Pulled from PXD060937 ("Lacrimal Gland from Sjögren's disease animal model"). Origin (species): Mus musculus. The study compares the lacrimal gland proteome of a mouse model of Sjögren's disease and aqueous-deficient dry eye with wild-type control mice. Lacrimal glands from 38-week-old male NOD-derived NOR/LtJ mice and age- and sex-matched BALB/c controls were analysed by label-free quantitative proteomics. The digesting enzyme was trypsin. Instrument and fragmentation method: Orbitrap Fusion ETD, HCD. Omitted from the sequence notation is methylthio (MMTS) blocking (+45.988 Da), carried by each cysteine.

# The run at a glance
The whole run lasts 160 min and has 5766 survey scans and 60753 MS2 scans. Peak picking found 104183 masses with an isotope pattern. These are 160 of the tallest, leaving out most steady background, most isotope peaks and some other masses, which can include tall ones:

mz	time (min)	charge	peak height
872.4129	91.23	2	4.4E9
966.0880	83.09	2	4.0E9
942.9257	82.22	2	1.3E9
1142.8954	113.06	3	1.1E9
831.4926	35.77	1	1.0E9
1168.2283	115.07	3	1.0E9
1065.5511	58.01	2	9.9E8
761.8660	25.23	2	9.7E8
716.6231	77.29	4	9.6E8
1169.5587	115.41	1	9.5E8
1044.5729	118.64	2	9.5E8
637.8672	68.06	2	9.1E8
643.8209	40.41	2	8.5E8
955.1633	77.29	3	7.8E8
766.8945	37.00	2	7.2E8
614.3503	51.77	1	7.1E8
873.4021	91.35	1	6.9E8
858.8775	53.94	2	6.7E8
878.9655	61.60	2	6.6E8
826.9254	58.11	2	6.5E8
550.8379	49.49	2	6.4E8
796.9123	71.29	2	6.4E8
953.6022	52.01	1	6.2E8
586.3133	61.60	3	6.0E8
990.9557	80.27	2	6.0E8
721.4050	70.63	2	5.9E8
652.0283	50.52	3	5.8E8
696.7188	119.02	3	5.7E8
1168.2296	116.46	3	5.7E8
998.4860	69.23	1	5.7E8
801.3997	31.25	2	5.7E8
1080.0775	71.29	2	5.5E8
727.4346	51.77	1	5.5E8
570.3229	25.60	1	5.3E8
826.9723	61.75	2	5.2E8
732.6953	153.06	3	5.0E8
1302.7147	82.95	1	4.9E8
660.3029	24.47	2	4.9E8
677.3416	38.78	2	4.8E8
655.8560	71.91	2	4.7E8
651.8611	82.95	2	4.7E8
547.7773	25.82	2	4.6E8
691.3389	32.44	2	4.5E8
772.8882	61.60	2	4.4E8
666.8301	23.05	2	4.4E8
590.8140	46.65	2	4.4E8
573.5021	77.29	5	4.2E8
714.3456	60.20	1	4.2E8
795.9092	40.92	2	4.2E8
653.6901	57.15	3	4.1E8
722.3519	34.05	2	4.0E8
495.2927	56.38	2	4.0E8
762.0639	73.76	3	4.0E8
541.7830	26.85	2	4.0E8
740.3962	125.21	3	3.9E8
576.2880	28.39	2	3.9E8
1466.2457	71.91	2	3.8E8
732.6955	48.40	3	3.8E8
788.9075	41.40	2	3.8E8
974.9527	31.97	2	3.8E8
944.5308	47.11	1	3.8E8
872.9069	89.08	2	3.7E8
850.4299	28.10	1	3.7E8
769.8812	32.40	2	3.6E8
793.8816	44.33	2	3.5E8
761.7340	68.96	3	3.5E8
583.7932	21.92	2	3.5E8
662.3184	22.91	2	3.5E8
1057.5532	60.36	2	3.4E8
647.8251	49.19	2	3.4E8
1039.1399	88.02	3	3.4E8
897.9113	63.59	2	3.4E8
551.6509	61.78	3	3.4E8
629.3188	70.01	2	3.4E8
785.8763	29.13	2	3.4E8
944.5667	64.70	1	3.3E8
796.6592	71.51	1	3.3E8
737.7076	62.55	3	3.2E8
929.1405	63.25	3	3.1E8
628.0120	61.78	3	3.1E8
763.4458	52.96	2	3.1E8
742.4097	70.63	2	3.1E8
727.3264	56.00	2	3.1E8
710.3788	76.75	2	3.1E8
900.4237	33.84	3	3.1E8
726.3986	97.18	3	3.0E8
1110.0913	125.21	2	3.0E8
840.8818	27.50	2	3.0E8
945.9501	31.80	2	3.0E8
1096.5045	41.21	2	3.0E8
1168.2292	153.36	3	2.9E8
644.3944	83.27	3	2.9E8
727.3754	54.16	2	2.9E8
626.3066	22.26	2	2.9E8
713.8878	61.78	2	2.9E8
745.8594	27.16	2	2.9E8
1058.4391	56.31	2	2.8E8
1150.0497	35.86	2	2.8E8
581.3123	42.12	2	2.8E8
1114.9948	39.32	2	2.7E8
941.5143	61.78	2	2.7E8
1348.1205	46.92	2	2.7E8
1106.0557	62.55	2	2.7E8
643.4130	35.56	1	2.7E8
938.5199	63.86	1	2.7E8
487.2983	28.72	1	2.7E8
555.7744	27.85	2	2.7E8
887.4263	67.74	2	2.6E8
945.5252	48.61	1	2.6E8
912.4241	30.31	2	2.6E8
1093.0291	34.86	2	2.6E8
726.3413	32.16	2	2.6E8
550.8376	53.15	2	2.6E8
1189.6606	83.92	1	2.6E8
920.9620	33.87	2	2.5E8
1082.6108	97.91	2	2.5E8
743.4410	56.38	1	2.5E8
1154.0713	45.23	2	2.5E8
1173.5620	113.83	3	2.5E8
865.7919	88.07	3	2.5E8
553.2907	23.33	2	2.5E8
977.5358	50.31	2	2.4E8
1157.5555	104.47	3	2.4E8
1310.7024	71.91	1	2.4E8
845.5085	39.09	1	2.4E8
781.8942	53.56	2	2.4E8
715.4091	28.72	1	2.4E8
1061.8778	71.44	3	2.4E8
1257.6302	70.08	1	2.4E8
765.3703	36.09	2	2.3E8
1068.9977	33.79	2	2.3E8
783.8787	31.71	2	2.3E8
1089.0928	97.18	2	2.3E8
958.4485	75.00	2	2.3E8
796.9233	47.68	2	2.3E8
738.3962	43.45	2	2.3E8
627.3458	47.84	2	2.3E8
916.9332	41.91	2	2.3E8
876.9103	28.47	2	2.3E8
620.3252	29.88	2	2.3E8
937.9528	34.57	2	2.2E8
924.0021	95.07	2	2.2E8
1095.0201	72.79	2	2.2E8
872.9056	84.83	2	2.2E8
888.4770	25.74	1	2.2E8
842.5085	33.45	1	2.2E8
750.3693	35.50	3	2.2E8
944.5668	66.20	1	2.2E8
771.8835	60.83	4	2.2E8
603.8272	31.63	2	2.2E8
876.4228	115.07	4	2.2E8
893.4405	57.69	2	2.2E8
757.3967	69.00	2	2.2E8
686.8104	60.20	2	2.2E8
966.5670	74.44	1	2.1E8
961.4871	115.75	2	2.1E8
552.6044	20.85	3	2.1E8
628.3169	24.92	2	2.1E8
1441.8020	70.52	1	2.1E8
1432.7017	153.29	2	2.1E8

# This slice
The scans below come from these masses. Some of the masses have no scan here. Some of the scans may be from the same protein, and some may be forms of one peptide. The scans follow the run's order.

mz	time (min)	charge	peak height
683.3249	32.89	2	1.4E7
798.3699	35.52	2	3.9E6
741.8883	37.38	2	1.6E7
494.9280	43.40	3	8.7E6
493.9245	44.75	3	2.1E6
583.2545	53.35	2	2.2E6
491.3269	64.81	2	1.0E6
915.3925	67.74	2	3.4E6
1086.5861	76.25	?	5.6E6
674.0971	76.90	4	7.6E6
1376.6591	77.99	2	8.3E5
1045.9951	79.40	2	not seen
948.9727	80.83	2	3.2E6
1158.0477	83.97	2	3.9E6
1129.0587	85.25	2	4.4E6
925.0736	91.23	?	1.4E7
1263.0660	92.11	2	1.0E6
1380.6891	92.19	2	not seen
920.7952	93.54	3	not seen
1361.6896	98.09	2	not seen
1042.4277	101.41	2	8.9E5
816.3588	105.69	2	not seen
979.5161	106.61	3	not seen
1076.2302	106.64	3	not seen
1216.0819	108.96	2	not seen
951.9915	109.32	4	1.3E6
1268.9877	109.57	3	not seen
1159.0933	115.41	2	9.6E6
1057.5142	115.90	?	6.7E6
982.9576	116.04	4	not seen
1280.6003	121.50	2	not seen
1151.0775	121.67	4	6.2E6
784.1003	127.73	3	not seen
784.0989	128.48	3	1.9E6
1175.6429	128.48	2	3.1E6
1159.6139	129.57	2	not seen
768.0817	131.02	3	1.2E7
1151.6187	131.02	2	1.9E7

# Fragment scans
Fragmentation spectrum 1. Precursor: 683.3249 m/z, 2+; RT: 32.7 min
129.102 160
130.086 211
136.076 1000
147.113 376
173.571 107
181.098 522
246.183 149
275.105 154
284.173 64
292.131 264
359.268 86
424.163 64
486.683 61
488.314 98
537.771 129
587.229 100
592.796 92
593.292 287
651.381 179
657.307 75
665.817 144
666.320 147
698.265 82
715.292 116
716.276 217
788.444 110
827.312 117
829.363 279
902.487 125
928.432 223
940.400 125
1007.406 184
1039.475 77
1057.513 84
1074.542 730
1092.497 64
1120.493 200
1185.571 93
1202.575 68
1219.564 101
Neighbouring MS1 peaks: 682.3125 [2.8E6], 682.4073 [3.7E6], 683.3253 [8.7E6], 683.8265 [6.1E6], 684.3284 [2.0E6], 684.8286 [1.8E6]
What each peak is: 147.113 = y1 +K, 246.183 = y2 +V, 359.268 = y3 +L, 488.314 = y4 +E, 651.381 = y5 +Y, 788.444 = y6 +H, 902.487 = y7 +N, 1074.542 = y9 +GD, 537.771 = y9(2+), 1202.575 = y10 +Q, 292.131 = b2 +YQ, 715.292 = b6, 1007.406 = b8 +YE, 1120.493 = b9 +L, 1219.564 = b10 +V, 129.102 = y1-18, 130.086 = y1-17, 1057.513 = y9-17, 1185.571 = y10-17, 592.796 = y10-18(2+), 593.292 = y10-17(2+), 275.105 = b2-17, 698.265 = b6-17, 424.163 = internal-GDNH, 136.076 = immonium Y
Assignment: YQGDNHYELVK
Probability: 0.99
Protein: Predicted gene 5938 (Gm5938, A2AEN9)

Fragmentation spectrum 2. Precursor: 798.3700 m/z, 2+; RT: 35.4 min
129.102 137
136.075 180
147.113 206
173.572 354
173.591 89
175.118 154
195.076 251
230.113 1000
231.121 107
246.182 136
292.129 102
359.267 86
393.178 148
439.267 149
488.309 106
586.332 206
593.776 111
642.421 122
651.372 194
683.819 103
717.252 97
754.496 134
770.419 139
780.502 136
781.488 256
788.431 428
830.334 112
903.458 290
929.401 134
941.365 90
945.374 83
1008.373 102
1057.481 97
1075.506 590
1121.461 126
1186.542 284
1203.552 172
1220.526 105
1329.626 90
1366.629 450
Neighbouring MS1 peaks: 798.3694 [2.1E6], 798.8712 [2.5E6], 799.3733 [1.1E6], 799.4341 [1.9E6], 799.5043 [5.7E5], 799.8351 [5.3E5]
Against scan 1, the neutral mass is about 230.09 Da heavier. Shared peaks include scan 1's y1, y2, y3, y4, y5 and y6. Moved by the same mass: that scan's b6 to 945.374 (b8 here).
What each peak is: 147.113 = y1 +K, 246.182 = y2 +V, 359.267 = y3 +L, 488.309 = y4 +E, 651.372 = y5 +Y, 788.431 = y6 +H, 903.458 = y7 +N(deam), 1075.506 = y9 +GD, 1366.629 = y11 +YQ, 683.819 = y11(2+), 230.113 = b2 +TQ, 393.178 = b3 +Y, 945.374 = b8, 129.102 = y1-18, 770.419 = y6-18, 1186.542 = y10-17, 593.776 = y10-17(2+), 292.129 = internal-QY, 136.075 = immonium Y
Assignment: TQYQGDN(deam)HYELVK
Probability: 0.99
Protein: Predicted gene 5938 (Gm5938, A2AEN9)

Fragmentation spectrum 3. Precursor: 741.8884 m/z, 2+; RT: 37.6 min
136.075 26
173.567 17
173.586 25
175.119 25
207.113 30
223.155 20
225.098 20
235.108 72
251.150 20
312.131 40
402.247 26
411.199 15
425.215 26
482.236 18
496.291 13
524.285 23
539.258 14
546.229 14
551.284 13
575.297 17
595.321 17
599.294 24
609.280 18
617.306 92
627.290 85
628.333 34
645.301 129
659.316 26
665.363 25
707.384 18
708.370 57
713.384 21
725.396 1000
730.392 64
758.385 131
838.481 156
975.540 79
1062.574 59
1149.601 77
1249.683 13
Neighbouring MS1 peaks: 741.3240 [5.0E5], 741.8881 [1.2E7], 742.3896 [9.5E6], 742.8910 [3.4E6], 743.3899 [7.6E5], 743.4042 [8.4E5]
What each peak is: 175.119 = y1 +R, 402.247 = y3 +NI, 725.396 = y6 +PPE, 838.481 = y7 +I, 975.540 = y8 +H, 1062.574 = y9 +S, 1149.601 = y10 +S, 235.108 = b2 +YA, 645.301 = b6, 758.385 = b7 +I, 707.384 = y6-18, 708.370 = y6-17, 627.290 = b6-18, 207.113 = a2, 617.306 = a6, 730.392 = a7, 223.155 = internal-HI-28, 225.098 = internal-SH, 251.150 = internal-HI, 312.131 = internal-SSH, 411.199 = internal-VSSH, 425.215 = internal-SSHI, 551.284 = internal-PPENI, 136.075 = immonium Y
Assignment: YAVSSHIPPENIR
Probability: 0.99
Protein: Predicted gene 5938 (Gm5938, A2AEN9)

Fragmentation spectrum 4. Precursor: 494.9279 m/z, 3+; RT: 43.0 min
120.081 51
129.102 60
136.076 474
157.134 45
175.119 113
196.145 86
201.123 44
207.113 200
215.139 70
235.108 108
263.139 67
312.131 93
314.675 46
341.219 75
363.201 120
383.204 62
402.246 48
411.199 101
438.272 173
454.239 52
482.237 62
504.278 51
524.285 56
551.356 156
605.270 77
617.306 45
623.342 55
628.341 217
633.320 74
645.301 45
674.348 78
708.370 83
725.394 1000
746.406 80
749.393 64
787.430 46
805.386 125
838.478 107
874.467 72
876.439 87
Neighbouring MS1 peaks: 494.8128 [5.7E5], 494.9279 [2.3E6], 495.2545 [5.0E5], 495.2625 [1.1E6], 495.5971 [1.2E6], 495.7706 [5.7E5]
Same neutral mass as scan 3, in a different charge state, but 5 min later. Recurring here: scan 3's b2, b6, y1, y3, y6 and y7.
What each peak is: 175.119 = y1 +R, 402.246 = y3 +NI, 628.341 = y5 +PE, 314.675 = y5(2+), 725.394 = y6 +P, 363.201 = y6(2+), 838.478 = y7 +I, 235.108 = b2 +YA, 645.301 = b6, 708.370 = y6-17, 207.113 = a2, 617.306 = a6, 312.131 = internal-SSH, 411.199 = internal-VSSH, 136.076 = immonium Y
Assignment: YAVSSHIPPENIR
Probability: 0.99
Protein: Predicted gene 5938 (Gm5938, A2AEN9)

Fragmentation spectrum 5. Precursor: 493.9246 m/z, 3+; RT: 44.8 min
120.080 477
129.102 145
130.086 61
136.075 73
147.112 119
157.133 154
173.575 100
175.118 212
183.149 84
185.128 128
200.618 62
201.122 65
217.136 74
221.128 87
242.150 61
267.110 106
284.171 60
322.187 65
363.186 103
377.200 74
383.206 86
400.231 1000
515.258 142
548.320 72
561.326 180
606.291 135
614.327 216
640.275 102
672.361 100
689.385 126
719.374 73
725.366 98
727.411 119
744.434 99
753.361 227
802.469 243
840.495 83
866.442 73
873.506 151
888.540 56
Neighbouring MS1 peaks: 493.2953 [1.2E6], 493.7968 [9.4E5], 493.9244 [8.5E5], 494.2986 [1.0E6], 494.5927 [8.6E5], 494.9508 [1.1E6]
What each peak is: 175.118 = y1 +R, 400.231 = y3 +PQ, 200.618 = y3(2+), 515.258 = y4 +D, 614.327 = y5 +V, 727.411 = y6 +I, 840.495 = y7 +L, 640.275 = b5, 753.361 = b6 +L, 866.442 = b7 +I, 383.206 = y3-17, 217.136 = a2, 725.366 = a6, 267.110 = internal-EH, 606.291 = internal-PEHEL, 719.374 = internal-PEHELI, 120.080 = immonium F
Assignment: FPEHELIVDPQR
Probability: 0.99
Protein: Hypoxia up-regulated protein 1 (Hyou1, Q9JKR6)

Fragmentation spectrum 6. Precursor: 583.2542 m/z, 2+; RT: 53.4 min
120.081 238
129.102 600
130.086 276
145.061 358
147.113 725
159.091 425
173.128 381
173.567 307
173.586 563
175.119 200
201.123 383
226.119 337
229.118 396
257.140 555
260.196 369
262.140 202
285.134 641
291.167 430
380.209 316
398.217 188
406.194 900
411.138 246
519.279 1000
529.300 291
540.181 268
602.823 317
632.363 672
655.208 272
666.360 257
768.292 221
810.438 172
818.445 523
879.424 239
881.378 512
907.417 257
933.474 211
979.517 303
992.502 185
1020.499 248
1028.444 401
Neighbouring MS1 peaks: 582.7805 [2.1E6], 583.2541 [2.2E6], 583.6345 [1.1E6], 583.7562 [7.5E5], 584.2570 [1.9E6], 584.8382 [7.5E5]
What each peak is: 147.113 = y1 +K, 262.140 = y2 +D, 411.138 = y3 +C, 540.181 = y4 +E, 655.208 = y5 +D, 768.292 = y6 +L, 881.378 = y7 +I, 1028.444 = y8 +F, 285.134 = b2 +HF, 398.217 = b3 +I, 129.102 = y1-18, 130.086 = y1-17, 380.209 = b3-18, 257.140 = a2, 120.081 = immonium F
Assignment: HFILDECDK
Probability: 0.99
Protein: Spliceosome RNA helicase Ddx39b (Ddx39b, Q9Z1N5)

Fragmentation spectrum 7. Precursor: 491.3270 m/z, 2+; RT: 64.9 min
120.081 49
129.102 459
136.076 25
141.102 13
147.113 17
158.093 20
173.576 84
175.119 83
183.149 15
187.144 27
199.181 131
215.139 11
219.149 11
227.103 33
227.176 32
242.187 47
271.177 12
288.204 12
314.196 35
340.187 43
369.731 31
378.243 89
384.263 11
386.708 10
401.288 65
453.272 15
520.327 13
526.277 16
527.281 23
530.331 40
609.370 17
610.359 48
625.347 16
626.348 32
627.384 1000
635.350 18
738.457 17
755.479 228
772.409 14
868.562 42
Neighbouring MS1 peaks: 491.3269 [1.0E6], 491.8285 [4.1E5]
What each peak is: 175.119 = y1 +R, 288.204 = y2 +L, 401.288 = y3 +L, 530.331 = y4 +E, 627.384 = y5 +P, 314.196 = y5(2+), 755.479 = y6 +K, 378.243 = y6(2+), 868.562 = y7 +L, 227.176 = b2 +LL, 158.093 = y1-17, 271.177 = y2-17, 384.263 = y3-17, 609.370 = y5-18, 610.359 = y5-17, 738.457 = y6-17, 369.731 = y6-17(2+), 199.181 = a2, 227.103 = internal-PE, 242.187 = internal-LK, 340.187 = internal-PEL, 453.272 = internal-PELL
Assignment: LLKPELLR
Probability: 0.99
Protein: Spliceosome RNA helicase Ddx39b (Ddx39b, Q9Z1N5) (or a close relative)

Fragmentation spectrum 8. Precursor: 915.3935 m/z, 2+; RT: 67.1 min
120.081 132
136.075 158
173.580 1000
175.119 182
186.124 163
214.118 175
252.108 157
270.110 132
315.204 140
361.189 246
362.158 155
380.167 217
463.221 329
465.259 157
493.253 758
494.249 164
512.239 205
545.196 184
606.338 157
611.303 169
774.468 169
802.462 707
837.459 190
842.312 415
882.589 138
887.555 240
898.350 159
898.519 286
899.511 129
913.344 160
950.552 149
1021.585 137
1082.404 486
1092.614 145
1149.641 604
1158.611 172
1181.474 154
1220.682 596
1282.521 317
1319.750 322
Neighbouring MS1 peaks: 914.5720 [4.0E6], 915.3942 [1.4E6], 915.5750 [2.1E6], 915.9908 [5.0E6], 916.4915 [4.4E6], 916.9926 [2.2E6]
What each peak is: 175.119 = y1 +R, 1082.404 = y10, 1181.474 = y11 +V, 1282.521 = y12 +T, 136.075 = immonium Y
Assignment: SPYTVTVGQACNPAACR
Probability: 0.90
Protein: Filamin-A (Flna, Q8BTM8)

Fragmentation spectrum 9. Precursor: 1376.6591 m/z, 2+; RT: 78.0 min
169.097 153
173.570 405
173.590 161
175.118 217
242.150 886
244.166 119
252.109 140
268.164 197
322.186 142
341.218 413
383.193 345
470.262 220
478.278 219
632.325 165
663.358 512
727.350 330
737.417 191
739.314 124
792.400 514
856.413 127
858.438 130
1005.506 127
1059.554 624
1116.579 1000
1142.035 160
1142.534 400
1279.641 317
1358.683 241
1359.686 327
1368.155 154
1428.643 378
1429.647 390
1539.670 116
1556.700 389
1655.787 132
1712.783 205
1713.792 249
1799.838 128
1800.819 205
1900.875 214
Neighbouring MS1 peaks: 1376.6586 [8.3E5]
What each peak is: 175.118 = y1 +R, 322.186 = y2 +F, 478.278 = y4 +GV, 663.358 = y6 +GQ, 792.400 = y7 +E, 1059.554 = y10 +PGI, 1116.579 = y11 +G, 1279.641 = y12 +Y, 1428.643 = y13 +C, 1556.700 = y14 +Q, 1655.787 = y15 +V, 1712.783 = y16 +G, 1799.838 = y17 +S, 1900.875 = y18 +T, 1142.035 = y22(2+), 242.150 = b2 +LQ, 341.218 = b3 +V, 470.262 = b4 +E, 737.417 = b7 +PAV, 1539.670 = y14-17, 1368.155 = precursor-17(2+), 169.097 = internal-PA, 268.164 = internal-PAV, 383.193 = internal-PAVD, 1142.534 = y22(2+)+i, 1429.647 = y13+i, 1713.792 = y16+i
Assignment: LQVEPAVDTSGVQCYGPGIEGQGVFR
Probability: 0.99
Protein: Filamin-A (Flna, Q8BTM8)

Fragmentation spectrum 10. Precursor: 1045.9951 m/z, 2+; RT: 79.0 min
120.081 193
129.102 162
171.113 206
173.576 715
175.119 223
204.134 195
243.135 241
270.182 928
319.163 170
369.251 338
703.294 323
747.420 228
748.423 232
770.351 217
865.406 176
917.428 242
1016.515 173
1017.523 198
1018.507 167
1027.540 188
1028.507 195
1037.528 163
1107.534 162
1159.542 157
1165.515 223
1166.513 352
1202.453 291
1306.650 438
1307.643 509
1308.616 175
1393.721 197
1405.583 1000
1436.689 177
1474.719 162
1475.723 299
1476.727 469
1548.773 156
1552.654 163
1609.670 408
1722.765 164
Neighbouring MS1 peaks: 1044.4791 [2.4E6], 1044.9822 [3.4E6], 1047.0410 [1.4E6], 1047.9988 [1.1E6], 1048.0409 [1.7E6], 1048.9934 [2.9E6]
What each peak is: 204.134 = y2 +GK, 319.163 = y3 +N(deam), 770.351 = y7, 917.428 = y8 +F, 1159.542 = y10 +NQ, 1405.583 = y12 +PC, 703.294 = y12(2+), 1552.654 = y13 +F, 1609.670 = y14 +G, 1722.765 = y15 +L, 171.113 = b2 +GL, 270.182 = b3 +V, 369.251 = b4 +V, 129.102 = y1-18, 1028.507 = b10-18, 120.081 = immonium F
Assignment: GLVVLGFPCNQFGHQEN(deam)GK
Probability: 0.95
Protein: Glutathione peroxidase 1 (Gpx1, P11352)

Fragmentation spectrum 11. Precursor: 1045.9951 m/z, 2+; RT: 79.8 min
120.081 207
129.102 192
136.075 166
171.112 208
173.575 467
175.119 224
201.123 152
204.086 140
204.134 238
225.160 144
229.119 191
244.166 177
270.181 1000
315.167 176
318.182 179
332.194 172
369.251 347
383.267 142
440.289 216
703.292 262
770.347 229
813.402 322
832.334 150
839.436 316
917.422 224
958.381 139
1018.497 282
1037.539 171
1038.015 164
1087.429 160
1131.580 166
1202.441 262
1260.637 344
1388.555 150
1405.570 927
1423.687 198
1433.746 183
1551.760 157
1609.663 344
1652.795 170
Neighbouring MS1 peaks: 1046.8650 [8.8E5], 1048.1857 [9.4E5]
What each peak is: 204.134 = y2 +GK, 770.347 = y7, 917.422 = y8 +F, 1405.570 = y12, 703.292 = y12(2+), 1609.663 = y14 +GF, 171.112 = b2 +GL, 270.181 = b3 +V, 369.251 = b4 +V, 129.102 = y1-18, 1388.555 = y12-17, 813.402 = b15-18(2+), 318.182 = internal-LGF, 120.081 = immonium F
Assignment: GLVVLGFPCNQFGHQEN(deam)GK
Probability: 0.45
Other candidates: GLVVLGFPCNQFGHQ(deam)ENGK 0.40
Same sequence; the site is what is uncertain.
Protein: Glutathione peroxidase 1 (Gpx1, P11352)

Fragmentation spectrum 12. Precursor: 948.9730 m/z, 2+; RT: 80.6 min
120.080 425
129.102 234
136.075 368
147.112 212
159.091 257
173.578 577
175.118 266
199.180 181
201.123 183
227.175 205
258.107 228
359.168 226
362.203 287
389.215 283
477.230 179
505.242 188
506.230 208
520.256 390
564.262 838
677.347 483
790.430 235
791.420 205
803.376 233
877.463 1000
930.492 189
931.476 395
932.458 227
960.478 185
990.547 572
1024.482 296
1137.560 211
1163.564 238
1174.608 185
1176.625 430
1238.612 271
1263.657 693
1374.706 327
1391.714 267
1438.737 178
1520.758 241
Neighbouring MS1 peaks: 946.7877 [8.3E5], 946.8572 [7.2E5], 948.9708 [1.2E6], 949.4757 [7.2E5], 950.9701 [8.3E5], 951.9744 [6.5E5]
What each peak is: 147.112 = y1 +K, 362.203 = y3 +SQ, 477.230 = y4 +D, 564.262 = y5 +S, 677.347 = y6 +I, 790.430 = y7 +L, 877.463 = y8 +S, 990.547 = y9 +L, 1176.625 = y10 +W, 1263.657 = y11 +S, 1391.714 = y12 +Q, 1520.758 = y13 +E, 129.102 = y1-18, 359.168 = b3-18, 199.180 = internal-LI-28, 201.123 = internal-LS, 227.175 = internal-LI, 258.107 = internal-QE, 120.080 = immonium F, 159.091 = immonium W
Assignment: FTQEQSWLSLISDSQK
Probability: 0.99
Protein: Ectonucleoside triphosphate diphosphohydrolase 1 (Entpd1, P55772)

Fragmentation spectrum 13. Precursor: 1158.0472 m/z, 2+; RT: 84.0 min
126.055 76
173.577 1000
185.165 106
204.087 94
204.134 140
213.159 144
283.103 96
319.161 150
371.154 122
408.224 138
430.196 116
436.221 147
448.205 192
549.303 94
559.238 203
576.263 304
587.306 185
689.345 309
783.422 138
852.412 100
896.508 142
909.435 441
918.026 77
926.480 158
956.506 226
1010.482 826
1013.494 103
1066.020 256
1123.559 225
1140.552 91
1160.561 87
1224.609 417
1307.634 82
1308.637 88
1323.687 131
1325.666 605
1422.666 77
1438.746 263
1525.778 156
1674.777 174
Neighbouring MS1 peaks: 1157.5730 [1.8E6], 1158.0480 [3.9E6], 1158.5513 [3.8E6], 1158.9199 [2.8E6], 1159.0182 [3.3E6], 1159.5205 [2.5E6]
What each peak is: 204.134 = y2 +GK, 319.161 = y3 +D, 448.205 = y4 +E, 576.263 = y5 +Q, 689.345 = y6 +L, 852.412 = y7 +Y, 909.435 = y8 +G, 1010.482 = y9 +T, 1123.559 = y10 +I, 1224.609 = y11 +T, 1325.666 = y12 +T, 1438.746 = y13 +L, 1525.778 = y14 +S, 1674.777 = y15 +C, 213.159 = b2 +VL, 430.196 = y4-18, 559.238 = y5-17, 1308.637 = y12-17, 185.165 = a2
Assignment: VLENGQCSLTTITGYLQEDGK
Probability: 0.99
Protein: Predicted gene 5938 (Gm5938, A2AEN9)

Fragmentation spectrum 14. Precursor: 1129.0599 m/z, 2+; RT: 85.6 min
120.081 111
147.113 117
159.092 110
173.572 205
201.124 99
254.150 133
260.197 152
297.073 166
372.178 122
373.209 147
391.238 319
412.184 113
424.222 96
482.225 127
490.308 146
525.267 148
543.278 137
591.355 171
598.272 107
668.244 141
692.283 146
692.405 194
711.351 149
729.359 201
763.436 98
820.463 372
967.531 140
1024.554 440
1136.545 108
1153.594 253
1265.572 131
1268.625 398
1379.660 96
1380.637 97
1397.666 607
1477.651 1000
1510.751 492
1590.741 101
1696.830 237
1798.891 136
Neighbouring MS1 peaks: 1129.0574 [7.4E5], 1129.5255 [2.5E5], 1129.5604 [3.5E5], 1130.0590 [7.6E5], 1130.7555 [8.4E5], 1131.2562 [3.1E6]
What each peak is: 147.113 = y1 +K, 260.197 = y2 +L, 391.238 = y3 +M, 490.308 = y4 +V, 591.355 = y5 +T, 692.405 = y6 +T, 763.436 = y7 +A, 820.463 = y8 +G, 967.531 = y9 +F, 1024.554 = y10 +G, 1153.594 = y11 +E, 1268.625 = y12 +D, 1397.666 = y13 +E, 1510.751 = y14 +L, 1696.830 = y15 +W, 201.124 = b2 +LS, 373.209 = b4 +AT, 1379.660 = y13-18, 1380.637 = y13-17, 254.150 = b3-18, 543.278 = b6-18, 729.359 = b7-18, 120.081 = immonium F, 159.092 = immonium W
Assignment: LSATSTWLEDEGFGATTVMLK
Probability: 0.99
Protein: Hypoxia up-regulated protein 1 (Hyou1, Q9JKR6)

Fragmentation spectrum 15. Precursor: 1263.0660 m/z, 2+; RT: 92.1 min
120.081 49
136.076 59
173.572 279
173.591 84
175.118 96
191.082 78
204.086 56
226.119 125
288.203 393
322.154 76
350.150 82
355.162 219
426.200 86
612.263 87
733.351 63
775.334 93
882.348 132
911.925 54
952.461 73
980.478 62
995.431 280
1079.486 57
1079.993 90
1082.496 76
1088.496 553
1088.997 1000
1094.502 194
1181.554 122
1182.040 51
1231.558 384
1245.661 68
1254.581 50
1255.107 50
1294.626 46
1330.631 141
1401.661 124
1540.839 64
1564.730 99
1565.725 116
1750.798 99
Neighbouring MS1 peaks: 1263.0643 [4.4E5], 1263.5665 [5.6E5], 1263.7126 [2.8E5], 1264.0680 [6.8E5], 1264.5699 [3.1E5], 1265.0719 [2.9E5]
What each peak is: 175.118 = y1 +R, 288.203 = y2 +I, 733.351 = y6, 882.348 = y7 +C, 995.431 = y8 +L, 1094.502 = y9 +V, 1231.558 = y10 +H, 1330.631 = y11 +V, 1401.661 = y12 +A, 1564.730 = y13 +Y, 1750.798 = y15 +GE, 1088.496 = y19(2+), 1181.554 = y20(2+) +W, 350.150 = b2 +YW, 775.334 = b6, 1079.486 = y19-18(2+), 1079.993 = y19-17(2+), 322.154 = a2, 226.119 = internal-PQ, 355.162 = internal-PQE, 426.200 = internal-PQEA, 612.263 = internal-PQEAGE, 136.076 = immonium Y, 1088.997 = y19(2+)+i, 1565.725 = y13+i
Assignment: YWPQEAGEYAVHVLCNSEDIR
Probability: 0.99
Protein: Filamin-A (Flna, Q8BTM8)

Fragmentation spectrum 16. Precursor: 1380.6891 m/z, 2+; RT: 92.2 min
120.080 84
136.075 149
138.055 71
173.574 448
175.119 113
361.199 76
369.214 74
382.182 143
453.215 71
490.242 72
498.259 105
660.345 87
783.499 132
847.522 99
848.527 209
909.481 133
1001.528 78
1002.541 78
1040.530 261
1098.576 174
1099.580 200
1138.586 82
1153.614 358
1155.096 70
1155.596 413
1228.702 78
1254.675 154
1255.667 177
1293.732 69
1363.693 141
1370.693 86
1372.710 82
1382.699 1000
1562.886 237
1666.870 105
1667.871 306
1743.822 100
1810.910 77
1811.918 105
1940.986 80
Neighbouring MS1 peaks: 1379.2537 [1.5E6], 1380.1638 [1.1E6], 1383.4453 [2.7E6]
What each peak is: 175.119 = y1 +R, 361.199 = y2 +W, 490.242 = y3 +E, 660.345 = y5 +GL, 1001.528 = y8 +PPF, 1098.576 = y9 +P, 1155.596 = y10 +G, 1254.675 = y11 +V, 1666.870 = y15, 1810.910 = y17 +GS, 382.182 = b3 +FAY, 453.215 = b4 +A, 1138.586 = y10-17, 369.214 = internal-PSAL, 498.259 = internal-PSALE, 120.080 = immonium F, 136.075 = immonium Y, 1099.580 = y9+i, 1811.918 = y17+i
Assignment: FAYAPSALEGSPSLDVGPPPFGLEWR
Probability: 0.90
Protein: Tapasin (Tapbp, Q91WI5)

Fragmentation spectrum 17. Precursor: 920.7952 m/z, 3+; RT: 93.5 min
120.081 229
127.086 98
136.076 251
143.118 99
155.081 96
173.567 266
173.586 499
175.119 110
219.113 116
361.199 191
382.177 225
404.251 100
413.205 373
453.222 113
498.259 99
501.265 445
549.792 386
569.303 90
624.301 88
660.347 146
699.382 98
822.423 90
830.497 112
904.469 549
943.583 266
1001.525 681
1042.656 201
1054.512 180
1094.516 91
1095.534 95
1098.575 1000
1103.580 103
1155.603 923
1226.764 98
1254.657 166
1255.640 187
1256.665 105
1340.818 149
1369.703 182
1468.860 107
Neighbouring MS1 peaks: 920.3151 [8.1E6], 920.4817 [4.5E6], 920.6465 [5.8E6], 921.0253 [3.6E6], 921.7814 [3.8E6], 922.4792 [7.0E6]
Same neutral mass as scan 16, in a different charge state. Recurring here: scan 16's b3, y1, y2, y5, y8, y9, y10 and y11.
What each peak is: 175.119 = y1 +R, 361.199 = y2 +W, 660.347 = y5 +GLE, 904.469 = y7 +PF, 1001.525 = y8 +P, 501.265 = y8(2+), 1098.575 = y9 +P, 549.792 = y9(2+), 1155.603 = y10 +G, 1254.657 = y11 +V, 1369.703 = y12 +D, 219.113 = b2 +FA, 382.177 = b3 +Y, 1094.516 = b11, 127.086 = internal-GP-28, 155.081 = internal-GP, 413.205 = internal-PSLD, 498.259 = internal-PSALE, 120.081 = immonium F, 136.076 = immonium Y
Assignment: FAYAPSALEGSPSLDVGPPPFGLEWR
Probability: 0.99
Protein: Tapasin (Tapbp, Q91WI5)

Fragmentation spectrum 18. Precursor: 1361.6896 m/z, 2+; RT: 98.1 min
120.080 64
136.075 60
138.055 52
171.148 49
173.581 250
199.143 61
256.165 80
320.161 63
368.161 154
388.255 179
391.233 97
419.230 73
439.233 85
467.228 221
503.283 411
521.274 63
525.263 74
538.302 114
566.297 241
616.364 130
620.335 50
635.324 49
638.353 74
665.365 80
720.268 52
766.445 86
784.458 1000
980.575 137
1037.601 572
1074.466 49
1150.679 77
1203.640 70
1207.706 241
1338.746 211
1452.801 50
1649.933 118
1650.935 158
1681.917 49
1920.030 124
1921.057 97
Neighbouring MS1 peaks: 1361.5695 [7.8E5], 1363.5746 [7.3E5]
What each peak is: 388.255 = y4, 503.283 = y5 +N(deam), 616.364 = y6 +I, 784.458 = y8 +PA, 980.575 = y10 +PV, 1037.601 = y11 +G, 1150.679 = y12 +I, 1207.706 = y13 +G, 1338.746 = y14 +M, 1649.933 = y17 +PTI, 199.143 = b2 +VV, 256.165 = b3 +G, 419.230 = b4 +Y, 566.297 = b5 +F, 665.365 = b6 +V, 171.148 = a2, 391.233 = a4, 538.302 = a5, 320.161 = internal-VGY, 368.161 = internal-GYF, 467.228 = internal-VGYF, 525.263 = internal-PAIN(deam)GA, 120.080 = immonium F, 136.075 = immonium Y, 1650.935 = y17+i
Assignment: VVGYFVSGCDPTIMGIGPVPAIN(deam)GALK
Probability: 0.99
Protein: 3-ketoacyl-CoA thiolase, mitochondrial (Acaa2, Q8BWT1)

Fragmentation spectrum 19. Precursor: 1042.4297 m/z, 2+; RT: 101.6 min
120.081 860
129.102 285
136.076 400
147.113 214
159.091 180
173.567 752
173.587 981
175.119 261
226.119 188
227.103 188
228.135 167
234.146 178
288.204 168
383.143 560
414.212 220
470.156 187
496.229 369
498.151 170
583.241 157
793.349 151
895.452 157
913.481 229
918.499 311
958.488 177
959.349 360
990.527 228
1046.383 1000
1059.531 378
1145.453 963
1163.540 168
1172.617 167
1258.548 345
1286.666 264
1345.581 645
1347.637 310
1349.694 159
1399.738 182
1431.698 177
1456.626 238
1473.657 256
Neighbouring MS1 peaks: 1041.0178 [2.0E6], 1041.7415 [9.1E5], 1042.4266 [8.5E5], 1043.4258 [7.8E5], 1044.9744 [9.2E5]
What each peak is: 147.113 = y1 +K, 234.146 = y2 +S, 383.143 = y3 +C, 496.229 = y4 +I, 959.349 = y8, 1046.383 = y9 +S, 1145.453 = y10 +V, 1258.548 = y11 +I, 1345.581 = y12 +S, 129.102 = y1-18, 120.081 = immonium F
Assignment: LCGSGFQSIVSGCQEICSK
Probability: 0.99
Protein: 3-ketoacyl-CoA thiolase, mitochondrial (Acaa2, Q8BWT1)

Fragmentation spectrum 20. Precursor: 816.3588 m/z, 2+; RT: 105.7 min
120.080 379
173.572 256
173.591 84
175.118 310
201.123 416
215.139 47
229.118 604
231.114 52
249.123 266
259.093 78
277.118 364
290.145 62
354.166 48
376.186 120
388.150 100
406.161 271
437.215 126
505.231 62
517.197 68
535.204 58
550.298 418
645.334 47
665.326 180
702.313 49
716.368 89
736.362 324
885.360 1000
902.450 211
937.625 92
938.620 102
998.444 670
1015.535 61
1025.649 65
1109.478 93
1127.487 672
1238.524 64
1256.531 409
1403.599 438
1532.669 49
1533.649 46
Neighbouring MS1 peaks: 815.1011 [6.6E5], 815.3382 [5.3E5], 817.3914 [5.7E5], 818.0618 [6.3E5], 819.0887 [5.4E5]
What each peak is: 175.118 = y1 +R, 290.145 = y2 +D, 437.215 = y3 +F, 550.298 = y4 +L, 665.326 = y5 +D, 736.362 = y6 +A, 885.360 = y7 +C, 998.444 = y8 +L, 1127.487 = y9 +E, 1256.531 = y10 +E, 1403.599 = y11 +F, 229.118 = b2 +VE, 376.186 = b3 +F, 505.231 = b4 +E, 1109.478 = y9-18, 1238.524 = y10-18, 201.123 = a2, 249.123 = internal-EF-28, 259.093 = internal-EE, 277.118 = internal-EF, 388.150 = internal-EFE-18, 406.161 = internal-EFE, 535.204 = internal-EFEE, 120.080 = immonium F
Assignment: VEFEELCADLFDR
Probability: 0.99
Protein: Hypoxia up-regulated protein 1 (Hyou1, Q9JKR6)

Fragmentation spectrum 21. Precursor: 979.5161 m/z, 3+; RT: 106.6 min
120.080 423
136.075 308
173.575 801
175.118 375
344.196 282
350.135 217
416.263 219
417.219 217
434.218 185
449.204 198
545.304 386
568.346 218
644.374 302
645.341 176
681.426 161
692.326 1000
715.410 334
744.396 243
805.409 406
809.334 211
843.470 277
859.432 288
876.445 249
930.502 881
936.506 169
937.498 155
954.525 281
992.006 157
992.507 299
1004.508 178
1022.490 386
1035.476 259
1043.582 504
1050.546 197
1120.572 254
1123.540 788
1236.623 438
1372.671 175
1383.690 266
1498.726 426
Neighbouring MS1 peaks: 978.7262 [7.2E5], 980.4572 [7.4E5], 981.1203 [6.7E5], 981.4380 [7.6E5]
What each peak is: 175.118 = y1 +R, 416.263 = y3 +QL, 545.304 = y4 +E, 644.374 = y5 +V, 715.410 = y6 +A, 843.470 = y7 +Q, 930.502 = y8 +S, 1043.582 = y9 +L, 992.006 = y18(2+), 568.346 = b5, 681.426 = b6 +L, 954.525 = b9 +GSE, 937.498 = b9-17, 992.507 = y18(2+)+i
Assignment: LLNQVLGSEPPPVCAESLLSQAVEQLR
Probability: 0.90
Protein: Pleckstrin homology domain-containing family O member 2 (Plekho2, Q8K124)

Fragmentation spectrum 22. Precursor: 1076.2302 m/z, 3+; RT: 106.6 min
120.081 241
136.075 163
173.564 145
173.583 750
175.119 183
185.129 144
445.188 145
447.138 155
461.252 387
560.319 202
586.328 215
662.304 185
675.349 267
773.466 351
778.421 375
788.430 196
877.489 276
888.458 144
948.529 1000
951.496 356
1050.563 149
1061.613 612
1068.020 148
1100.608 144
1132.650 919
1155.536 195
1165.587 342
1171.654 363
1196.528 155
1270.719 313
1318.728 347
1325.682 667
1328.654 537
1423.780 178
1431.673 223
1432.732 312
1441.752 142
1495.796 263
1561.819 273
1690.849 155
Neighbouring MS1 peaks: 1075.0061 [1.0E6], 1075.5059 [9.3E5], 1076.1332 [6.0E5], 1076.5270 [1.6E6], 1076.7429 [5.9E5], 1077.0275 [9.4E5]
What each peak is: 461.252 = y3 +WQK, 560.319 = y4 +V, 675.349 = y5 +D, 788.430 = y6 +L, 951.496 = y7 +Y, 1050.563 = y8 +V, 1165.587 = y9 +D, 1328.654 = y10 +Y, 1441.752 = y11 +L, 185.129 = b2 +AI, 773.466 = b8, 1100.608 = b11 +PTE, 1171.654 = b12 +A, 586.328 = b12(2+), 1270.719 = b13 +V, 136.075 = immonium Y
Assignment: AIVPLHAAPTEAVSEIDALYDVYLDVWQK
Probability: 0.99
Protein: Deoxyribonuclease-1 (Dnase1, P49183)

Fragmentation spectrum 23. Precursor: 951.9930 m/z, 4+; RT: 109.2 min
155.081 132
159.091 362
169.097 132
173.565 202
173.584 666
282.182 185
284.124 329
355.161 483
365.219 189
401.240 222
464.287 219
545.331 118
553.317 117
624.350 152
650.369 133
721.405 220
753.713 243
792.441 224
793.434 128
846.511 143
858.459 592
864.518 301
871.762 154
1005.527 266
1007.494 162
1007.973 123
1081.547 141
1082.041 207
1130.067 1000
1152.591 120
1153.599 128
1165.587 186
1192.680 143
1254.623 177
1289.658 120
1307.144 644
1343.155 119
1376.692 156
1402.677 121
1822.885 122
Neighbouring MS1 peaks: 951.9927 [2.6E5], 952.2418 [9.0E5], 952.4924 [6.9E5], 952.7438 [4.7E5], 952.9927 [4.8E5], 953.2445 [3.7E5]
What each peak is: 545.331 = y5, 858.459 = y8 +PSE, 1005.527 = y9 +F, 1152.591 = y10 +F, 1289.658 = y11 +H, 1376.692 = y12 +S, 1822.885 = y16, 1081.547 = y19(2+) +PEL, 1130.067 = y20(2+) +P, 753.713 = y20(3+), 1165.587 = y21(2+) +A, 1307.144 = y24(2+) +PGE, 871.762 = y24(3+), 401.240 = b4, 864.518 = b9, 1192.680 = b12 +WAA, 169.097 = b2-18, 282.182 = b3-18, 846.511 = b9-18, 155.081 = internal-PG, 284.124 = internal-PGE, 355.161 = internal-APGE, 365.219 = internal-PAPV, 464.287 = internal-PAPVV, 553.317 = internal-PVVWA, 624.350 = internal-PVVWAA, 650.369 = internal-PAPVVW, 159.091 = immonium W, 1082.041 = y19(2+)+i, 1153.599 = y10+i
Assignment: VSLTPAPVVWAAPGEAPPELLCLASHFFPSEGLEVK
Probability: 0.90
Protein: Tapasin (Tapbp, Q91WI5)

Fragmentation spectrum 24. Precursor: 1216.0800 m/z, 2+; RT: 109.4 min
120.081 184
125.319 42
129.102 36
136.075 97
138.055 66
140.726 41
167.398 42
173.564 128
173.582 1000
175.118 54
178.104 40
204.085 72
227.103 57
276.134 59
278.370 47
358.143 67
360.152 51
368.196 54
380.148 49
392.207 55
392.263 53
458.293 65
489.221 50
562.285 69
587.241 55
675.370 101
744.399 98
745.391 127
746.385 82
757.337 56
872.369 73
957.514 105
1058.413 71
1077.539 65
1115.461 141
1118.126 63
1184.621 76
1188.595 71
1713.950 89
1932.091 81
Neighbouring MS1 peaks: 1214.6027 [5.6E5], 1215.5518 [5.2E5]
What each peak is: 587.241 = y4, 757.337 = y6 +GL, 872.369 = y7 +D, 1058.413 = y9 +GE, 1115.461 = y10 +G, 129.102 = y1-18, 957.514 = b9-18, 136.075 = immonium Y
Assignment: IDTYLNAALDLLGGEDGLCQYK
Probability: 0.60
Protein: Group XIIA secretory phospholipase A2 (Pla2g12a, Q9EPR2), if the peptide is right

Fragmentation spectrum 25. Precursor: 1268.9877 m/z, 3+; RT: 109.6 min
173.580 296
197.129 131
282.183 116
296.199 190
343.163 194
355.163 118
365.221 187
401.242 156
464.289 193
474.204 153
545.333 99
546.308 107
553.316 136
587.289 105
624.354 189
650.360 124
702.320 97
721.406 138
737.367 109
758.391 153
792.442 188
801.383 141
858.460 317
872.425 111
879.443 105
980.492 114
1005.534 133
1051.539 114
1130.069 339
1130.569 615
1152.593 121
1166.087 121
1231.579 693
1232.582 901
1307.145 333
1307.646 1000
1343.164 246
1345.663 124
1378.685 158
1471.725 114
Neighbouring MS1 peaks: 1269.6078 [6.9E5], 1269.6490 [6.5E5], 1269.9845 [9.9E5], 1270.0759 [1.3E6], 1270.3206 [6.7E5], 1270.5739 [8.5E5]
The same neutral mass as scan 23, in a different charge state and at about the same time. Recurring here: scan 23's b4, y5, y8, y9, y10, y20(2+) and y24(2+).
What each peak is: 545.333 = y5, 858.460 = y8 +PSE, 1005.534 = y9 +F, 1152.593 = y10 +F, 1130.069 = y20(2+), 1307.145 = y24(2+), 401.242 = b4, 282.183 = b3-18, 1130.569 = y20(2+)+i, 1307.646 = y24(2+)+i
Assignment: VSLTPAPVVWAAPGEAPPELLCLASHFFPSEGLEVK
Probability: 0.60
Protein: Tapasin (Tapbp, Q91WI5), if the peptide is right

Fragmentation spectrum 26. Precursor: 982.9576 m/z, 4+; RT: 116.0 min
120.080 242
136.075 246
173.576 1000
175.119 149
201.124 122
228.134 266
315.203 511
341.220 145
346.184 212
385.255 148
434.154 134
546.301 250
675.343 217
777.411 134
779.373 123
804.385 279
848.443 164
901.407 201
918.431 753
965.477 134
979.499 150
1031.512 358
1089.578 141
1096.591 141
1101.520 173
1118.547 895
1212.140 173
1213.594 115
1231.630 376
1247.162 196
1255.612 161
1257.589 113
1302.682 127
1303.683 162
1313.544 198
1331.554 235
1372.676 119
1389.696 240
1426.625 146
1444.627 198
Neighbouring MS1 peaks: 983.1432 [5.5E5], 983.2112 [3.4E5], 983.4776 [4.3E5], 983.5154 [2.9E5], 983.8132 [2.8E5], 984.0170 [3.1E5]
What each peak is: 315.203 = y3 +PAK, 777.411 = y7, 848.443 = y8 +A, 979.499 = y9 +M, 1255.612 = y11 +FE, 228.134 = b2 +IN, 201.124 = y2-17, 434.154 = internal-NCVA, 120.080 = immonium F, 136.075 = immonium Y
Assignment: INCVAPGTIYSQTAVDNYGEMGQTLFEMAFDSIPAK with an M+1 precursor
Probability: 0.55
Protein: Peroxisomal trans-2-enoyl-CoA reductase (Pecr, Q99MZ7), if the peptide is right

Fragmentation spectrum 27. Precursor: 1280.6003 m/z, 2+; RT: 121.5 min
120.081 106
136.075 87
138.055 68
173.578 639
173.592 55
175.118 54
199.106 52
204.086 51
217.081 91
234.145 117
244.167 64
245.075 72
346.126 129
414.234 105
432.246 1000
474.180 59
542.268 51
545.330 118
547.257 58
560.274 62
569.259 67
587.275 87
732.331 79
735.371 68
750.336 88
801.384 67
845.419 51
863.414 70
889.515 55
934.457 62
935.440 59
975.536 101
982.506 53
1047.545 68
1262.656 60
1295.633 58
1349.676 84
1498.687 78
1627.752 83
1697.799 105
What each peak is: 234.145 = y2 +SK, 432.246 = y4 +PT, 545.330 = y5 +I, 975.536 = y9, 1697.799 = y15, 217.081 = b2 +TD, 346.126 = b3 +E, 587.275 = b6 +IGA, 750.336 = b7 +Y, 863.414 = b8 +L, 934.457 = b9 +A, 414.234 = y4-18, 569.259 = b6-18, 732.331 = b7-18, 845.419 = b8-18, 199.106 = internal-PT, 245.075 = internal-DE, 136.075 = immonium Y
Assignment: TDEIGAYLAECMELSTELIPTSK
Probability: 0.90
Protein: Ectonucleoside triphosphate diphosphohydrolase 1 (Entpd1, P55772)

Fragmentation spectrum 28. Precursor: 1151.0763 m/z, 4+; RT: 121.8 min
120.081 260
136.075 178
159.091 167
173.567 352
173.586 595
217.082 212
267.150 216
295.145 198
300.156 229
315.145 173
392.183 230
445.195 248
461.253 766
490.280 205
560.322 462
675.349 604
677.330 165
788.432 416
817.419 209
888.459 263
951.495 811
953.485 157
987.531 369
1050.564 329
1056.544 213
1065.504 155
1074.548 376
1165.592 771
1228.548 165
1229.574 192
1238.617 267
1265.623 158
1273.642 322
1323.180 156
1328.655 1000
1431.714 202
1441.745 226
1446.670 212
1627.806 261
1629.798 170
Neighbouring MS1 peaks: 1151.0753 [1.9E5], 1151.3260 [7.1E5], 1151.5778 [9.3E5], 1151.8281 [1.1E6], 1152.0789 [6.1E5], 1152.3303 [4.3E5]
Compared with scan 22, this peptide measures about 1374.61 Da heavier. Recurring here: scan 22's y4, y5, y6, y7, y8, y9, y10 and y11. Shifted by that mass, divided by the ion's charge: that scan's b12(2+) to 1273.642 (b23(2+) here).
What each peak is: 461.253 = y3 +WQK, 560.322 = y4 +V, 675.349 = y5 +D, 788.432 = y6 +L, 951.495 = y7 +Y, 1050.564 = y8 +V, 1165.592 = y9 +D, 1328.655 = y10 +Y, 1441.745 = y11 +L, 1627.806 = y13 +DA, 295.145 = b2 +FF, 1228.548 = b10, 1446.670 = b12 +FA, 1074.548 = b19(2+), 1273.642 = b23(2+), 1323.180 = b24(2+) +V, 267.150 = a2, 217.082 = internal-SE, 300.156 = internal-EAV, 315.145 = internal-WQ, 392.183 = internal-LYD, 445.195 = internal-SEID, 490.280 = internal-PLHAA, 120.081 = immonium F, 136.075 = immonium Y, 159.091 = immonium W
Assignment: FFSPYTEVQEFAIVPLHAAPTEAVSEIDALYDVYLDVWQK
Probability: 0.90
Protein: Deoxyribonuclease-1 (Dnase1, P49183)

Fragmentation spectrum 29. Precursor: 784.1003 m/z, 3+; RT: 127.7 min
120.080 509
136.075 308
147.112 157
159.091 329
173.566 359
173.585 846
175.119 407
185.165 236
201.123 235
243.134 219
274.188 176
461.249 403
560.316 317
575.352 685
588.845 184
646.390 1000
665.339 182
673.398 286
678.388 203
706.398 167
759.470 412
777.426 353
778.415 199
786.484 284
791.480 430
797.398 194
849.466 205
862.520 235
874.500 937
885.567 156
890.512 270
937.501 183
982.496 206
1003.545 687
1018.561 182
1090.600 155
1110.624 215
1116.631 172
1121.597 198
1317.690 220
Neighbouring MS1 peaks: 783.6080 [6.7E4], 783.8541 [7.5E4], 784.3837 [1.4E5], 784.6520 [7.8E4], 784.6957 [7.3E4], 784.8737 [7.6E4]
What each peak is: 175.119 = y1 +R, 274.188 = y2 +V, 575.352 = y5 +STL, 646.390 = y6 +A, 759.470 = y7 +I, 874.500 = y8 +D, 1003.545 = y9 +E, 1116.631 = y10 +L, 1317.690 = y12 +SN, 665.339 = b6, 778.415 = b7 +L, 849.466 = b8 +A, 461.249 = b5-18, 243.134 = internal-LE, 159.091 = immonium W
Assignment: GNPPLWLALASNLEDIASTLVR
Probability: 0.99
Protein: Rabankyrin-5 (Ankfy1, Q810B6)

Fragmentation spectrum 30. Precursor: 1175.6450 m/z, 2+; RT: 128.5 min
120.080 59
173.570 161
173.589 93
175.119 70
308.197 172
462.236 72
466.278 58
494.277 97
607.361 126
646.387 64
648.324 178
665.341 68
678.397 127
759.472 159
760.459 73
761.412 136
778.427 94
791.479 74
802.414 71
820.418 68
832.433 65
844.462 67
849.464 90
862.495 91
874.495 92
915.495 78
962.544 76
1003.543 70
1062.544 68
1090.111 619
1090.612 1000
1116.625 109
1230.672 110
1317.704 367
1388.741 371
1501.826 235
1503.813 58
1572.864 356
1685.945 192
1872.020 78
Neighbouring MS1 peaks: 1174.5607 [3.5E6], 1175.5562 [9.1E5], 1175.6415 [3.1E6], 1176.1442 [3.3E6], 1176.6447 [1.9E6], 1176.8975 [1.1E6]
The same neutral mass as scan 29, in a different charge state. Shared peaks include scan 29's b8, y1, y6, y7, y8, y9, y10 and y12.
What each peak is: 175.119 = y1 +R, 646.387 = y6, 759.472 = y7 +I, 874.495 = y8 +D, 1003.543 = y9 +E, 1116.625 = y10 +L, 1230.672 = y11 +N, 1317.704 = y12 +S, 1388.741 = y13 +A, 1501.826 = y14 +L, 1572.864 = y15 +A, 1685.945 = y16 +L, 1872.020 = y17 +W, 1090.111 = y20(2+) +PPL, 665.341 = b6, 778.427 = b7 +L, 849.464 = b8 +A, 962.544 = b9 +L, 462.236 = b5-17, 832.433 = b8-17, 308.197 = internal-PPL, 494.277 = internal-PPLW, 607.361 = internal-PPLWL, 678.397 = internal-PPLWLA, 1090.612 = y20(2+)+i
Assignment: GNPPLWLALASNLEDIASTLVR
Probability: 0.99
Protein: Rabankyrin-5 (Ankfy1, Q810B6)

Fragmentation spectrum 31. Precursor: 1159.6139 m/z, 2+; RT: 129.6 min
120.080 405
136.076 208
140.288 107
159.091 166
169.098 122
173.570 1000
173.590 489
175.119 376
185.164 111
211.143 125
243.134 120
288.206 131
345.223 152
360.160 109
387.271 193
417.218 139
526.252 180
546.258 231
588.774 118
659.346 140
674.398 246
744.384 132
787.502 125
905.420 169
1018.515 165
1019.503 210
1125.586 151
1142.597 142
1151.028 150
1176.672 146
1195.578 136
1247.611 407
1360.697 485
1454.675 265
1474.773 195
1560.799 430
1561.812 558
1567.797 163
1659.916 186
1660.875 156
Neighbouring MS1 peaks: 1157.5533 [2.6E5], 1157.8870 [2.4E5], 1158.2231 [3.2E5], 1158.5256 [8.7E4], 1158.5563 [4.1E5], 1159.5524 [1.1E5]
What each peak is: 175.119 = y1 +R, 905.420 = y7, 1018.515 = y8 +I, 1247.611 = y10 +TQ, 1360.697 = y11 +L, 1560.799 = y13 +SL, 417.218 = b4, 546.258 = b5 +E, 659.346 = b6 +L, 1561.812 = y13+i
Assignment: LGVM(ox)ELVSLLTQIIEETEER
Probability: 0.90
Protein: Epiplakin (Eppk1, Q8R0W0)

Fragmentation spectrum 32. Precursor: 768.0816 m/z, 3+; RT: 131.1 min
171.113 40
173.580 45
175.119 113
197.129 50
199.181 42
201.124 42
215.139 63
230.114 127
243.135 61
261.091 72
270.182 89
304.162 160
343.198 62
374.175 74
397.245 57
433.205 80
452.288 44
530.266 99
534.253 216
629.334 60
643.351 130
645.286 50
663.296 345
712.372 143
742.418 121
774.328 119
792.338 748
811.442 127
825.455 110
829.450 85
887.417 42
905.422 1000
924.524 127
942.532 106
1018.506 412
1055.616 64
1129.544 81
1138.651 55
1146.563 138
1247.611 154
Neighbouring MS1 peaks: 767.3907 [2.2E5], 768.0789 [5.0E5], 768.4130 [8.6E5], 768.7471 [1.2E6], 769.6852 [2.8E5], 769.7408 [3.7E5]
Compared with scan 31, this peptide measures about 15.99 Da lighter. The peaks in common include that scan's y1, y7, y8 and y10. Moved by the same mass: that scan's b5 to 530.266, b6 to 643.351.
What each peak is: 175.119 = y1 +R, 304.162 = y2 +E, 433.205 = y3 +E, 534.253 = y4 +T, 663.296 = y5 +E, 792.338 = y6 +E, 905.422 = y7 +I, 1018.506 = y8 +I, 1146.563 = y9 +Q, 1247.611 = y10 +T, 171.113 = b2 +LG, 270.182 = b3 +V, 530.266 = b5 +ME, 643.351 = b6 +L, 742.418 = b7 +V, 829.450 = b8 +S, 942.532 = b9 +L, 1055.616 = b10 +L, 645.286 = y5-18, 774.328 = y6-18, 887.417 = y7-18, 1129.544 = y9-17, 811.442 = b8-18, 924.524 = b9-18, 1138.651 = b11-18, 197.129 = internal-LT-18, 201.124 = internal-SL, 215.139 = internal-LT, 230.114 = internal-TQ, 243.135 = internal-EL, 261.091 = internal-ME, 343.198 = internal-LTQ, 374.175 = internal-MEL
Assignment: LGVMELVSLLTQIIEETEER
Probability: 0.99
Protein: Epiplakin (Eppk1, Q8R0W0)

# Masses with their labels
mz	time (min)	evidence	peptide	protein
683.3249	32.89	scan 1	YQGDNHYELVK	Predicted gene 5938 (A2AEN9)
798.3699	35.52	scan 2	TQYQGDN(deam)HYELVK	Predicted gene 5938 (A2AEN9)
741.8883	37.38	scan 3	YAVSSHIPPENIR	Predicted gene 5938 (A2AEN9)
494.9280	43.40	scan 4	YAVSSHIPPENIR	Predicted gene 5938 (A2AEN9)
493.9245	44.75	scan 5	FPEHELIVDPQR	Hyou1
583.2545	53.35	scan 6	HFILDECDK	Ddx39b
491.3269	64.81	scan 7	LLKPELLR	Ddx39b (or a close relative)
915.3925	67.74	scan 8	SPYTVTVGQACNPAACR	Flna
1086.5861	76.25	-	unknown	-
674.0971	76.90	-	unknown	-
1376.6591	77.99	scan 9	LQVEPAVDTSGVQCYGPGIEGQGVFR	Flna
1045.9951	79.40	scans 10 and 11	GLVVLGFPCNQFGHQEN(deam)GK	Gpx1
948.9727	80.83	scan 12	FTQEQSWLSLISDSQK	Entpd1
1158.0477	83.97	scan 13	VLENGQCSLTTITGYLQEDGK	Predicted gene 5938 (A2AEN9)
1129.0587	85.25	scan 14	LSATSTWLEDEGFGATTVMLK	Hyou1
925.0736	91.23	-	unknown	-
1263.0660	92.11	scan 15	YWPQEAGEYAVHVLCNSEDIR	Flna
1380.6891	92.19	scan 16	FAYAPSALEGSPSLDVGPPPFGLEWR	Tapbp
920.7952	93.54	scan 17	FAYAPSALEGSPSLDVGPPPFGLEWR	Tapbp
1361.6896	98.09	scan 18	VVGYFVSGCDPTIMGIGPVPAIN(deam)GALK	Acaa2
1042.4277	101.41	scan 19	LCGSGFQSIVSGCQEICSK	Acaa2
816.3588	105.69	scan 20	VEFEELCADLFDR	Hyou1
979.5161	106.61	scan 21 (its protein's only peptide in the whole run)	LLNQVLGSEPPPVCAESLLSQAVEQLR	Plekho2 (rests on one peptide)
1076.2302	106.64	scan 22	AIVPLHAAPTEAVSEIDALYDVYLDVWQK	Dnase1
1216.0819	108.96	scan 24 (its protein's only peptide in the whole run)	IDTYLNAALDLLGGEDGLCQYK (uncertain)	Pla2g12a, if the peptide is right (rests on one peptide)
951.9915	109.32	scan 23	VSLTPAPVVWAAPGEAPPELLCLASHFFPSEGLEVK	Tapbp
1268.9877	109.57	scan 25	VSLTPAPVVWAAPGEAPPELLCLASHFFPSEGLEVK (uncertain)	Tapbp, if the peptide is right
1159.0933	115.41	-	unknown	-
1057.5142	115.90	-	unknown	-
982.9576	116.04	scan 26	INCVAPGTIYSQTAVDNYGEMGQTLFEMAFDSIPAK with an M+1 precursor (uncertain)	Pecr, if the peptide is right
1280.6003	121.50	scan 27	TDEIGAYLAECMELSTELIPTSK	Entpd1
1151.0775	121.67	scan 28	FFSPYTEVQEFAIVPLHAAPTEAVSEIDALYDVYLDVWQK	Dnase1
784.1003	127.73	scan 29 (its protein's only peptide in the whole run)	GNPPLWLALASNLEDIASTLVR	Ankfy1 (rests on one peptide)
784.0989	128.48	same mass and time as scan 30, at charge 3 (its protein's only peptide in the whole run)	GNPPLWLALASNLEDIASTLVR	Ankfy1 (rests on one peptide)
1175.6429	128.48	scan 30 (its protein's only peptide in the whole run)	GNPPLWLALASNLEDIASTLVR	Ankfy1 (rests on one peptide)
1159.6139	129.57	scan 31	LGVM(ox)ELVSLLTQIIEETEER	Eppk1
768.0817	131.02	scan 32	LGVMELVSLLTQIIEETEER	Eppk1
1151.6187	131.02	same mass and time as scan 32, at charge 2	LGVMELVSLLTQIIEETEER	Eppk1

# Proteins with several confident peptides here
- Scans 1, 2, 3, 4 and 13: 4 peptides of Predicted gene 5938 (Gm5938, A2AEN9). These scans cover residues 63-83, 87-99 and 141-153 of its 163 residues.
- Scans 5, 14 and 20: 3 peptides of Hypoxia up-regulated protein 1 (Hyou1, Q9JKR6). These scans cover residues 120-131, 346-358 and 775-795 of its 999 residues.
- Scans 6 and 7: 2 peptides of Spliceosome RNA helicase Ddx39b (Ddx39b, Q9Z1N5). These scans cover residues 51-58 and 192-200 of its 428 residues. 1 of the peptides could also come from a close relative.
- Scans 8, 9 and 15: 3 peptides of Filamin-A (Flna, Q8BTM8). These scans cover residues 468-484, 635-655 and 1247-1272 of its 2647 residues.
- Scans 12 and 27: 2 peptides of Ectonucleoside triphosphate diphosphohydrolase 1 (Entpd1, P55772). These scans cover residues 98-120 and 189-204 of its 510 residues.
- Scans 16, 17 and 23: 2 peptides of Tapasin (Tapbp, Q91WI5). These scans cover residues 185-210 and 297-332 of its 466 residues. Scan 25 may belong here too.
- Scans 18 and 19: 2 peptides of 3-ketoacyl-CoA thiolase, mitochondrial (Acaa2, Q8BWT1). These scans cover residues 91-109 and 279-305 of its 397 residues.
- Scans 22 and 28: 2 peptides of Deoxyribonuclease-1 (Dnase1, P49183). These scans cover residues 140-179 of its 284 residues.